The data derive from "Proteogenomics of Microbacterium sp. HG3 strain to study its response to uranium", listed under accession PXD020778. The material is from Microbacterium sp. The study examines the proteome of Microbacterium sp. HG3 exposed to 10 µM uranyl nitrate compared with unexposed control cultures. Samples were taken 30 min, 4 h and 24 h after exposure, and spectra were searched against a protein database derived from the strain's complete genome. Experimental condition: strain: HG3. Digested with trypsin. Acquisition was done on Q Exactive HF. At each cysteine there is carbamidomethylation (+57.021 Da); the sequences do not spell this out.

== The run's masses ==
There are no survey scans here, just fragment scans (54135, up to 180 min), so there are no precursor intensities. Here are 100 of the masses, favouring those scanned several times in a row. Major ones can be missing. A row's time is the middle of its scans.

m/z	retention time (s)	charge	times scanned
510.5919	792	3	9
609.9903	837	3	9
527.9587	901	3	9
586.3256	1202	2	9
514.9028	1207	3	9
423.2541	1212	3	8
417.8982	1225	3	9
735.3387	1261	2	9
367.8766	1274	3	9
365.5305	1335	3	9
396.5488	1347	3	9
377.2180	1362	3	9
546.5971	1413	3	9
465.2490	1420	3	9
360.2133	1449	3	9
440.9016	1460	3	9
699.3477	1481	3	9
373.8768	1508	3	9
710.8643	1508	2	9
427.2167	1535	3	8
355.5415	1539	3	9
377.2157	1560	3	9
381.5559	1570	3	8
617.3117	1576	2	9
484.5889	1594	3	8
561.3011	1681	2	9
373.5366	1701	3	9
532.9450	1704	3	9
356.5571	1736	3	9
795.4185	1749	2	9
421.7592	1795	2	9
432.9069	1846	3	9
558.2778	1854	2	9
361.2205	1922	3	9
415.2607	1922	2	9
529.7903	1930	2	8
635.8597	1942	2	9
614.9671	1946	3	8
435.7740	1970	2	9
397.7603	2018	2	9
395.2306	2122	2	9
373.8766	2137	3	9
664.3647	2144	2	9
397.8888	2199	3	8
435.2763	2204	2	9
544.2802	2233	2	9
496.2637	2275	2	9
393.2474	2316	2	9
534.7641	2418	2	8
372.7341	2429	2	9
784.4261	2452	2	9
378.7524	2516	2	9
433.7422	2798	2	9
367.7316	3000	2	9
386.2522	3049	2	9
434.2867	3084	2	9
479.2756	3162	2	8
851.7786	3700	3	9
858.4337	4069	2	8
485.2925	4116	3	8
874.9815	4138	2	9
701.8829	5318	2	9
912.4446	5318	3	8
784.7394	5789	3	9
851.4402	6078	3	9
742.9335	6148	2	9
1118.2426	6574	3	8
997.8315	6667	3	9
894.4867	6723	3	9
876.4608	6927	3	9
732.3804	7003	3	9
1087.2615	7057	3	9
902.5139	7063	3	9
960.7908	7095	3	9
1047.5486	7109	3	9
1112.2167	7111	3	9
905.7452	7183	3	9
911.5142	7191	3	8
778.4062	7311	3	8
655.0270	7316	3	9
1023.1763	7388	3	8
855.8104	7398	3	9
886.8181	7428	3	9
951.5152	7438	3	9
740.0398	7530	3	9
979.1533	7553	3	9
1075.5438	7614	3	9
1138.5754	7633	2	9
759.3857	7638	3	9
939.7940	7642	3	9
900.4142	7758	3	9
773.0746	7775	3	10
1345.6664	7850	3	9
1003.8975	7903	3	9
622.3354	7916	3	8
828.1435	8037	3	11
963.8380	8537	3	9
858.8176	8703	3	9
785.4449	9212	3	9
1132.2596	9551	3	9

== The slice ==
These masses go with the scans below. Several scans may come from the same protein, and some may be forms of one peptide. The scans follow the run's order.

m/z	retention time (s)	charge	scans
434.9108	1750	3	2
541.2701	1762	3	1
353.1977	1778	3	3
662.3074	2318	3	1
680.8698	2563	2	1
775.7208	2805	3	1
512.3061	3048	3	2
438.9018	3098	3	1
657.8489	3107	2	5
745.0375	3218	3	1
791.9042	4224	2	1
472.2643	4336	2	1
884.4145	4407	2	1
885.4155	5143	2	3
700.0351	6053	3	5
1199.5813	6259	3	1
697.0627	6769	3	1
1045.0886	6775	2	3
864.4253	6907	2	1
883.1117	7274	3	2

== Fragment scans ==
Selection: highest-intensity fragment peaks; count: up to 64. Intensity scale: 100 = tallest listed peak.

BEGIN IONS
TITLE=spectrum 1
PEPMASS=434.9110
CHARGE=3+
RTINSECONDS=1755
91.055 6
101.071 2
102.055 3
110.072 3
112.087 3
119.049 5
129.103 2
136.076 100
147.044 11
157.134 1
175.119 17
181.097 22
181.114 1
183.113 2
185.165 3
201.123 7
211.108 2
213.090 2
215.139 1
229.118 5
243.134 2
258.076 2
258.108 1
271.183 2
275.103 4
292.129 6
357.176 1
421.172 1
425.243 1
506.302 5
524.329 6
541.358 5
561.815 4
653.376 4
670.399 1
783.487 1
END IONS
Identified fragments:
m/z 101.07: imm Q
m/z 102.06: imm E
m/z 112.09: imm R-NH3
m/z 136.08: imm Y
m/z 175.12: y1
m/z 201.12: int EV-CO
m/z 211.11: int EV-H2O
m/z 215.14: int IE-CO
m/z 229.12: int EV
m/z 243.13: int IE
m/z 258.11: int QE
m/z 271.18: y4²⁺
m/z 275.10: b2-NH3
m/z 292.13: b2
m/z 357.18: int QEV
m/z 421.17: b3
m/z 506.30: y8²⁺
m/z 524.33: y4-NH3
m/z 541.36: y4
m/z 561.82: y9-NH3²⁺
m/z 653.38: y5-NH3
m/z 670.40: y5
m/z 783.49: y6
Candidate: YQEVIEPLRR 0.99
Source protein: UPF0182 protein F6W70_05645 (F6W70_05645, A0AAD3ZZE3, Microbacterium maritypicum)

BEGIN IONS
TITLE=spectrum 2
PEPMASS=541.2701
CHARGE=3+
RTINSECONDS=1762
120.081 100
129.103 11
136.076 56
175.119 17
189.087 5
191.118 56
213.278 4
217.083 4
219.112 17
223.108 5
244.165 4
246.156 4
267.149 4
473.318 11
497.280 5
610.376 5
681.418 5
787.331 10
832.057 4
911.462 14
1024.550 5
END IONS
Identified fragments:
m/z 120.08: imm F
m/z 136.08: imm Y
m/z 175.12: y1
m/z 189.09: int SE-CO
m/z 191.12: a2
m/z 217.08: int SE
m/z 219.11: b2
m/z 246.16: y2
m/z 473.32: y4
m/z 610.38: y5
m/z 681.42: y6
m/z 911.46: y8
m/z 1024.55: y9
Candidate: AFYSELDDAHKVAR 0.99

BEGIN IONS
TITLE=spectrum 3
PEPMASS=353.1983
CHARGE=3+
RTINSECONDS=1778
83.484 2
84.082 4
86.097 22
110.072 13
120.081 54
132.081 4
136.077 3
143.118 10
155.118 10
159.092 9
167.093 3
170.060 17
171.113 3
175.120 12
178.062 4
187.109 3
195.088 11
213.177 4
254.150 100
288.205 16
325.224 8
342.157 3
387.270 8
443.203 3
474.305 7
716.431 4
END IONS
Identified fragments:
m/z 86.10: imm L/I
m/z 110.07: imm H
m/z 120.08: imm F
m/z 167.09: int GH-CO
m/z 175.12: y1
m/z 187.11: int SV
m/z 195.09: int GH
m/z 288.21: y2
m/z 342.16: b3
m/z 387.27: y3
m/z 474.31: y4
m/z 716.43: y6
Candidate: FGHELSVIR 0.99
Source protein: Energy-coupling factor transporter transmembrane protein EcfT (MLI01_15930, A0A4Y4B4N3, Microbacterium maritypicum)

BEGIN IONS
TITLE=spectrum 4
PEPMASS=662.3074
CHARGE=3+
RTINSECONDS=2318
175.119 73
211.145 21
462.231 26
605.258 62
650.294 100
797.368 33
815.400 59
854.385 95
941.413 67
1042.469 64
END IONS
Identified fragments:
m/z 175.12: y1
m/z 211.15: int PL
m/z 462.23: y4
m/z 605.26: b5
m/z 650.29: y6
m/z 797.37: y7
m/z 815.40: b7
m/z 854.39: y8
m/z 941.41: y9
m/z 1042.47: y10
Candidate: M[+15.9949]KEEAPLQTSGFGMGTER 0.99

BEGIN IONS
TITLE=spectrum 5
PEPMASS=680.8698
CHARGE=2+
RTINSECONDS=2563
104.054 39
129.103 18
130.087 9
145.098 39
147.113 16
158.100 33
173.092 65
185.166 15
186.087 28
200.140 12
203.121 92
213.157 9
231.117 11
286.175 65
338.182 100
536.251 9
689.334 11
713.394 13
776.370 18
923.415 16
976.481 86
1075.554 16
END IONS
Identified fragments:
m/z 145.10: a2
m/z 173.09: b2
m/z 185.17: int LV-CO
m/z 213.16: int LV
m/z 286.18: b3
m/z 338.18: y2
m/z 689.33: y5
m/z 776.37: y6
m/z 976.48: y8
m/z 1075.55: y9
Candidate: TALVSLSHVDYR 0.90
Source protein: Kynureninase (PWF71_14335, A0AAJ6AMB6, Microbacterium maritypicum)

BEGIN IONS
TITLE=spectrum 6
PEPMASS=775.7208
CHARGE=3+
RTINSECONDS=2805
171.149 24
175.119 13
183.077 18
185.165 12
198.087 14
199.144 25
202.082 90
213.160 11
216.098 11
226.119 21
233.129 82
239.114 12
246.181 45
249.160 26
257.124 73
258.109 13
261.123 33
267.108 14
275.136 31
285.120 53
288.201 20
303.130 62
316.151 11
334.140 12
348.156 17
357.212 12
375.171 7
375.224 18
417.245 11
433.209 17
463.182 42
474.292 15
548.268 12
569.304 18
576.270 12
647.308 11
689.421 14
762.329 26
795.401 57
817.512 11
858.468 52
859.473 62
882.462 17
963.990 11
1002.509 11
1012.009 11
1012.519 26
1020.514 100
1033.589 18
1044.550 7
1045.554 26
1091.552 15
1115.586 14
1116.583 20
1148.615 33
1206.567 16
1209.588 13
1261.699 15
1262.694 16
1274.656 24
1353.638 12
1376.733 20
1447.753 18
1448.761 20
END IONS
Identified fragments:
m/z 198.09: int GGT-H2O
m/z 202.08: b3
m/z 216.10: int GGT
m/z 246.18: y2
m/z 275.14: a4
m/z 285.12: b4-H2O
m/z 303.13: b4
m/z 316.15: int SDL
m/z 348.16: int PYS
m/z 357.21: y3-H2O
m/z 375.22: y3
m/z 463.18: int PYSD
m/z 474.29: y4
m/z 576.27: int PYSDL
m/z 647.31: int PYSDLA
m/z 689.42: y6
m/z 817.51: y7
m/z 1012.01: y18²⁺
m/z 1012.52: y18²⁺ iso1
m/z 1033.59: y9
m/z 1148.62: y10
m/z 1261.70: y11
m/z 1262.69: y11 iso1
m/z 1376.73: y12
m/z 1447.75: y13
m/z 1448.76: y13 iso1
Candidate: SGGTPYSDLADIDTDKSKVEVK 0.99

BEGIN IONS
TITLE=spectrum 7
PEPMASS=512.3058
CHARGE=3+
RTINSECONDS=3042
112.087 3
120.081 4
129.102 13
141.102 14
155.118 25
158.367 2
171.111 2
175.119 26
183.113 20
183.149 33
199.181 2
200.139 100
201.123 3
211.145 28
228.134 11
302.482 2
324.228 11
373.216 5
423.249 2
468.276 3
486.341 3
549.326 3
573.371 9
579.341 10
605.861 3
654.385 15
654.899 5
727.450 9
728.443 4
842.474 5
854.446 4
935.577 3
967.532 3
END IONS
Identified fragments:
m/z 112.09: imm R-NH3
m/z 175.12: y1
m/z 183.15: int IP-CO
m/z 200.14: a2
m/z 211.15: int IP
m/z 228.13: b2
m/z 324.23: int IPL
m/z 373.22: y3
m/z 549.33: y9²⁺
m/z 605.86: y10²⁺
m/z 654.39: y11²⁺
m/z 854.45: y7-NH3
m/z 967.53: y8-NH3
Candidate: NIPLIIVNREPTR 0.90
Source protein: NAD-dependent deacetylase (NMQ05_09235, A0ACD4B140, Microbacterium maritypicum)

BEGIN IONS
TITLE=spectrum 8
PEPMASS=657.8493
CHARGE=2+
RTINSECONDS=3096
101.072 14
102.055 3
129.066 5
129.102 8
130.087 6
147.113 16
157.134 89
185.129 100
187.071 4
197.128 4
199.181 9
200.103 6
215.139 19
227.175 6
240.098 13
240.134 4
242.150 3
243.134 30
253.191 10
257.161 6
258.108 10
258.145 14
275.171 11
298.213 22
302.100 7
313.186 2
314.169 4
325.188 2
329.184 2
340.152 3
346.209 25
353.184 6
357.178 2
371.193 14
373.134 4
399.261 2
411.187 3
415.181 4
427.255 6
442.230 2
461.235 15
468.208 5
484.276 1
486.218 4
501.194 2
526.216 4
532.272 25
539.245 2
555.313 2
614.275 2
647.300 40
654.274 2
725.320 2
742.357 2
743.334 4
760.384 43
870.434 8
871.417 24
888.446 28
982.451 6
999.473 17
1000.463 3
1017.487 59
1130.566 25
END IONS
Identified fragments:
m/z 101.07: imm Q
m/z 102.06: imm E
m/z 129.10: y1-H2O
m/z 130.09: y1-NH3
m/z 147.11: y1
m/z 157.13: a2
m/z 185.13: b2
m/z 187.07: int DA
m/z 199.18: int LI-CO
m/z 200.10: int AQ
m/z 215.14: int IE-CO
m/z 227.18: int LI
m/z 240.10: int EQ-H2O
m/z 242.15: int QL
m/z 243.13: int IE
m/z 257.16: y2-H2O
m/z 258.11: int EQ
m/z 258.15: y2-NH3
m/z 275.17: y2
m/z 298.21: b3
m/z 302.10: int DAD
m/z 329.18: y3-NH3
m/z 346.21: y3
m/z 353.18: int IEQ-H2O
m/z 357.18: int QLD
m/z 371.19: int IEQ
m/z 373.13: int DADA
m/z 399.26: a4
m/z 415.18: int LDAD
m/z 427.26: b4
m/z 461.24: y4
m/z 484.28: int LIEQ
m/z 486.22: int EQLD
m/z 532.27: y5
m/z 555.31: b5
m/z 647.30: y6
m/z 760.38: y7
m/z 870.43: y8-H2O
m/z 871.42: y8-NH3
m/z 888.45: y8
m/z 999.47: y9-H2O
m/z 1000.46: y9-NH3
m/z 1017.49: y9
m/z 1130.57: y10
Candidate: ALIEQLDADAQK 0.99
Source protein: Iron-siderophore ABC transporter substrate-binding protein (PWF71_01890, A0AAJ6APB2, Microbacterium maritypicum)

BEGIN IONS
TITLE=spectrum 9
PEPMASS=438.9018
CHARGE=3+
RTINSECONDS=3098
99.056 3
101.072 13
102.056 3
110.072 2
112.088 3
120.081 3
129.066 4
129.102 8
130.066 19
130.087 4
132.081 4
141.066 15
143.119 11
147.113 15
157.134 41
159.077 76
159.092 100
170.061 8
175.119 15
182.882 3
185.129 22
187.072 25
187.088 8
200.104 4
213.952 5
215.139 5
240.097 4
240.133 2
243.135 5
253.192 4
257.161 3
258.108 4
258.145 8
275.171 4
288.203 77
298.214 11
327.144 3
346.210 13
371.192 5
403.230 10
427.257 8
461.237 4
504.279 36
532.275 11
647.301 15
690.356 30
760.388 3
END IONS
The same neutral mass as scan 8, at another charge and at about the same time. Recurring here: that scan's b4, y1, y2, y3, y4, y5, y6 and y7.
Identified fragments:
m/z 101.07: imm Q
m/z 102.06: imm E
m/z 129.10: y1-H2O
m/z 130.09: y1-NH3
m/z 147.11: y1
m/z 157.13: a2
m/z 185.13: b2
m/z 257.16: y2-H2O
m/z 258.11: int ADA
m/z 258.15: y2-NH3
m/z 275.17: y2
m/z 298.21: b3
m/z 346.21: y3
m/z 371.19: int IEQ
m/z 427.26: b4
m/z 461.24: y4
m/z 532.28: y5
m/z 647.30: y6
m/z 760.39: y7
Candidate: ALIEQLDADAQK 0.99
Source protein: Iron-siderophore ABC transporter substrate-binding protein (PWF71_01890, A0AAJ6APB2, Microbacterium maritypicum)

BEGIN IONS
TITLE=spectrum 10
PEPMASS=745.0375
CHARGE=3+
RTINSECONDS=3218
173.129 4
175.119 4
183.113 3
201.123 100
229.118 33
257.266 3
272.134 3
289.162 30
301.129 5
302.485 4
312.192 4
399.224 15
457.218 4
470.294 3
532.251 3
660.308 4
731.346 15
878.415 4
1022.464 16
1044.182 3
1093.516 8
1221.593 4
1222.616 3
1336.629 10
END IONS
Identified fragments:
m/z 175.12: y1
m/z 201.12: a2
m/z 229.12: b2
m/z 272.13: y2-NH3
m/z 289.16: y2
m/z 301.13: int YH
m/z 399.22: b4
m/z 457.22: int GVYH
m/z 532.25: y4
m/z 660.31: y5
m/z 731.35: y6
m/z 878.42: y7
m/z 1022.46: y9
m/z 1093.52: y10
m/z 1221.59: y11
m/z 1336.63: y12
Candidate: DILGVYHVDKAGSFAQQDNR 0.99
Source protein: UPF0182 protein F6W70_05645 (F6W70_05645, A0AAD3ZZE3, Microbacterium maritypicum)

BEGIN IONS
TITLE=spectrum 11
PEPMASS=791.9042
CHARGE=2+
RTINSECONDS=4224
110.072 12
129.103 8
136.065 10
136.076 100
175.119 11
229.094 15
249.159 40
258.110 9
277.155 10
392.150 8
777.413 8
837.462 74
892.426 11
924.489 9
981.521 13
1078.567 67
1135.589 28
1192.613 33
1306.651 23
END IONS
Identified fragments:
m/z 136.08: imm Y
m/z 175.12: y1
m/z 229.09: int NGG
m/z 249.16: a2
m/z 277.16: b2
m/z 837.46: y7
m/z 924.49: y8
m/z 981.52: y9
m/z 1078.57: y10
m/z 1135.59: y11
m/z 1192.61: y12
m/z 1306.65: y13
Candidate: YLNGGPGSPAFAYLR 0.99
Source protein: Kynureninase (PWF71_14335, A0AAJ6AMB6, Microbacterium maritypicum)

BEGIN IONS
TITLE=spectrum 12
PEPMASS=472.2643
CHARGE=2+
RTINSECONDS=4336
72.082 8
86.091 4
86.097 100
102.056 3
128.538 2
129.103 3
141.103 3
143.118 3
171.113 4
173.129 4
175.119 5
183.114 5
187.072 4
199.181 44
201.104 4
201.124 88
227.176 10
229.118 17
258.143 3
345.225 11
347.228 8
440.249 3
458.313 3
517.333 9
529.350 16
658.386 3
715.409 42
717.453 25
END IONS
Identified fragments:
m/z 86.10: imm L/I
m/z 102.06: imm E
m/z 143.12: int LG-CO
m/z 171.11: int LG
m/z 175.12: y1
m/z 187.07: int GE
m/z 201.12: a2
m/z 229.12: b2
m/z 258.14: a3
m/z 345.23: y3
m/z 458.31: y4
m/z 529.35: y5
m/z 658.39: y6
m/z 715.41: y7
Candidate: DLGEALGLR 0.80 or DIGEALGLR 0.15
Leucine and isoleucine cannot be told apart here.
Source protein: Rhodanese-related sulfurtransferase (NMQ05_14035, A0ACD4B3K4, Microbacterium maritypicum)

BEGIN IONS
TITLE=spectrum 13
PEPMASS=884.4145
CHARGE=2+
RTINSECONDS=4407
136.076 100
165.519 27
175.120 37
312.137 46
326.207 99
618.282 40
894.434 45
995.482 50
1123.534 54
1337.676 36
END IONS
Identified fragments:
m/z 136.08: imm Y
m/z 175.12: y1
m/z 618.28: y6
m/z 894.43: y8
m/z 995.48: y9
m/z 1123.53: y10
m/z 1337.68: y12
Candidate: SDPMTIQTYLGDEAAR 0.90
Source protein: NAD-dependent deacetylase (NMQ05_09235, A0ACD4B140, Microbacterium maritypicum)

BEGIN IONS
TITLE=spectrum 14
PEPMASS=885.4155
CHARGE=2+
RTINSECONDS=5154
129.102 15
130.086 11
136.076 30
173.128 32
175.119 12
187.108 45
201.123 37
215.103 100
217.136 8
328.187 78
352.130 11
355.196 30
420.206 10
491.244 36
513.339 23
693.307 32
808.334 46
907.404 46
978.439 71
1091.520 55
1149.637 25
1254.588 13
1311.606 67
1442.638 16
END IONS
Identified fragments:
m/z 129.10: y1-H2O
m/z 130.09: y1-NH3
m/z 136.08: imm Y
m/z 187.11: a2
m/z 215.10: b2
m/z 328.19: b3
m/z 420.21: y4
m/z 491.24: y5
m/z 693.31: y7
m/z 808.33: y8
m/z 907.40: y9
m/z 978.44: y10
m/z 1091.52: y11
m/z 1254.59: y12
m/z 1311.61: y13
m/z 1442.64: y14
Candidate: DVLMGYLAVDSDAGSEK 0.99
Source protein: UPF0182 protein F6W70_05645 (F6W70_05645, A0AAD3ZZE3, Microbacterium maritypicum)

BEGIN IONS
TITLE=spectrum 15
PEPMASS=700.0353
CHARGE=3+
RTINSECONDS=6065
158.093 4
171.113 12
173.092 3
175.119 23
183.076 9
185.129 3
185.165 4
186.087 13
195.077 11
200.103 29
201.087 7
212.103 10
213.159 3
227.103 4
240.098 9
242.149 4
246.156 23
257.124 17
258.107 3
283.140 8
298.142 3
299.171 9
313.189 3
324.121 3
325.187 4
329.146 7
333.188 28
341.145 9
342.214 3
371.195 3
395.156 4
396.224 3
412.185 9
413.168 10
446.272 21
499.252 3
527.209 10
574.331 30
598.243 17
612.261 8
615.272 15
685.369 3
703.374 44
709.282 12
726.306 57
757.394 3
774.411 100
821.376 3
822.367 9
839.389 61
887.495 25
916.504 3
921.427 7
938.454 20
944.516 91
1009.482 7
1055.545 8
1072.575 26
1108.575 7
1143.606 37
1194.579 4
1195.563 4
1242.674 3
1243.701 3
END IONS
Identified fragments: no ion series assigned
Candidate: unknown

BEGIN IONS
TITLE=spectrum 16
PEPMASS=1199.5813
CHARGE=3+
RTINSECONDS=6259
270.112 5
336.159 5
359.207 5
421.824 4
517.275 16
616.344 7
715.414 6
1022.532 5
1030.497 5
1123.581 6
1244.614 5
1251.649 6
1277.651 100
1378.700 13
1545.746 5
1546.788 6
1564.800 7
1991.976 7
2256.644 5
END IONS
Identified fragments:
m/z 359.21: y3
m/z 517.28: y5
m/z 616.34: y6
m/z 715.41: y7
m/z 1022.53: y10
m/z 1030.50: b11
m/z 1123.58: y11
m/z 1277.65: y13
m/z 1378.70: y14
m/z 1545.75: b16
Candidate: SGIGLGSTLDELTTAEPDGAFDATPGTSGYVVGTSPR 0.90

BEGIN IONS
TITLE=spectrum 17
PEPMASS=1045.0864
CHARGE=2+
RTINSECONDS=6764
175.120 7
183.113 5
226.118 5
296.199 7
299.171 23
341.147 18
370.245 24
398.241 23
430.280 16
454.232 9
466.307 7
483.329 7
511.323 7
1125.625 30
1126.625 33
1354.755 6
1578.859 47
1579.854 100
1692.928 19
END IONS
Identified fragments:
m/z 175.12: y1
m/z 299.17: b4
m/z 341.15: int PQD
m/z 370.25: a5
m/z 398.24: b5
m/z 430.28: y4
m/z 454.23: int LPQD
m/z 483.33: a6
m/z 511.32: b6
m/z 1125.63: y10
m/z 1126.63: y10 iso1
m/z 1578.86: y14
Candidate: GALGVLPQDLPLQELDAAIR 0.90

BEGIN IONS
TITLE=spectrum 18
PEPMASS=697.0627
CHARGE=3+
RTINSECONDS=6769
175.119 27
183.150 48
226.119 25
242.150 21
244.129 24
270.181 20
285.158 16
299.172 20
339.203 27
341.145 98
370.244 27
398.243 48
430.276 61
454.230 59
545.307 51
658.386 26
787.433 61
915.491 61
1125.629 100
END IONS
Same neutral mass as scan 17, at another charge and at about the same time. Recurring here: scan 17's b4, b5, y1, y4 and y10.
Identified fragments:
m/z 175.12: y1
m/z 226.12: int PQ
m/z 242.15: b3
m/z 270.18: int LGV
m/z 299.17: b4
m/z 339.20: int LPQ
m/z 341.15: int PQD
m/z 370.24: a5
m/z 398.24: b5
m/z 430.28: y4
m/z 454.23: int LPQD
m/z 545.31: y5
m/z 658.39: y6
m/z 787.43: y7
m/z 915.49: y8
m/z 1125.63: y10
Candidate: GALGVLPQDLPLQELDAAIR 0.99

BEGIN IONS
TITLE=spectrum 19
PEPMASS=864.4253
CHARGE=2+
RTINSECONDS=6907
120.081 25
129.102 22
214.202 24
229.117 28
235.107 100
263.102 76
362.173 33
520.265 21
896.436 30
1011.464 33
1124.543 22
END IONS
Identified fragments:
m/z 120.08: imm F
m/z 129.10: y1-H2O
m/z 229.12: int VE
m/z 235.11: a2
m/z 263.10: b2
m/z 362.17: b3
m/z 896.44: y8
m/z 1011.46: y9
m/z 1124.54: y10
Candidate: DFVELLDSGVYDDLK 0.90
Source protein: Rhodanese-related sulfurtransferase (NMQ05_14035, A0ACD4B3K4, Microbacterium maritypicum)

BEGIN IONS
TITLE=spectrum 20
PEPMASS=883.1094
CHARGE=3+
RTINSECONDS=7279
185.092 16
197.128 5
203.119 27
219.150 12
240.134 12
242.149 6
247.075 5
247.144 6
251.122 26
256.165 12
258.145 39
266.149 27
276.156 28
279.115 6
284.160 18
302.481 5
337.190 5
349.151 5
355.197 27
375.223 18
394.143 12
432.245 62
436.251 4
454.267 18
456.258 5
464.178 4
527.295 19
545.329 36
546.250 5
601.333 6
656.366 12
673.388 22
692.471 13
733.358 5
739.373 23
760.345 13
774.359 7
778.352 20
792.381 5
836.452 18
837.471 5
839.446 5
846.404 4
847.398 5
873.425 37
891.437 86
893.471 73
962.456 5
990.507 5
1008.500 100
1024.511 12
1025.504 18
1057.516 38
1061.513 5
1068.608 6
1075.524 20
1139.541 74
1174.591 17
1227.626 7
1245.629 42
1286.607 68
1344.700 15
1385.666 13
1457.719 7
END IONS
Identified fragments: no ion series assigned
Candidate: no reliable match
Part of the spectrum fits: VPVVLAIPYDVAALEAGEVPDAPSPR/3 at m/z 882.48, with b2 197.13, y4 456.26, y5 527.30, b7 692.47, y7 739.37, y10 1024.51

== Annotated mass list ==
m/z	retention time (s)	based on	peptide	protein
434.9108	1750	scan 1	YQEVIEPLRR	UPF0182 protein F6W70_05645 (A0AAD3ZZE3)
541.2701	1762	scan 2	AFYSELDDAHKVAR	-
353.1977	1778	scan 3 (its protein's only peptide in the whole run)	FGHELSVIR	Energy-coupling factor transporter transmembrane protein EcfT (A0A4Y4B4N3) (rests on one peptide)
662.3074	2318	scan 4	M[+15.9949]KEEAPLQTSGFGMGTER	-
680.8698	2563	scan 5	TALVSLSHVDYR	Kynureninase (A0AAJ6AMB6)
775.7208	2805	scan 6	SGGTPYSDLADIDTDKSKVEVK	-
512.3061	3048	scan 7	NIPLIIVNREPTR	NAD-dependent deacetylase (A0ACD4B140)
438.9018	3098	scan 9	ALIEQLDADAQK	Iron-siderophore ABC transporter substrate-binding protein (A0AAJ6APB2)
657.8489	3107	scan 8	ALIEQLDADAQK	Iron-siderophore ABC transporter substrate-binding protein (A0AAJ6APB2)
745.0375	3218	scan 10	DILGVYHVDKAGSFAQQDNR	UPF0182 protein F6W70_05645 (A0AAD3ZZE3)
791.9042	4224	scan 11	YLNGGPGSPAFAYLR	Kynureninase (A0AAJ6AMB6)
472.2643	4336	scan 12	DLGEALGLR (I or L uncertain)	Rhodanese-related sulfurtransferase (A0ACD4B3K4)
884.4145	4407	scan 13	SDPMTIQTYLGDEAAR	NAD-dependent deacetylase (A0ACD4B140)
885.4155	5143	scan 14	DVLMGYLAVDSDAGSEK	UPF0182 protein F6W70_05645 (A0AAD3ZZE3)
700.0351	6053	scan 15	not assigned	-
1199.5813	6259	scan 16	SGIGLGSTLDELTTAEPDGAFDATPGTSGYVVGTSPR	-
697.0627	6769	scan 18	GALGVLPQDLPLQELDAAIR	-
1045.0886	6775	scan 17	GALGVLPQDLPLQELDAAIR	-
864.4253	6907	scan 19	DFVELLDSGVYDDLK	Rhodanese-related sulfurtransferase (A0ACD4B3K4)
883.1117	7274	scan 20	not assigned	-

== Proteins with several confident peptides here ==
- Scans 1, 10 and 14: 3 peptides of UPF0182 protein F6W70_05645 (F6W70_05645, A0AAD3ZZE3, Microbacterium maritypicum). These scans cover residues 102-111, 689-708 and 757-773 of its 970 residues.
- Scans 5 and 11: 2 peptides of Kynureninase (PWF71_14335, A0AAJ6AMB6, Microbacterium maritypicum). These scans cover residues 174-185 and 236-250 of its 412 residues.
- Scans 7 and 13: 2 peptides of NAD-dependent deacetylase (NMQ05_09235, A0ACD4B140, Microbacterium maritypicum). These scans cover residues 51-66 and 242-254 of its 279 residues.
- Scans 12 and 19: 2 peptides of Rhodanese-related sulfurtransferase (NMQ05_14035, A0ACD4B3K4, Microbacterium maritypicum). These scans cover residues 27-35 and 170-184 of its 296 residues.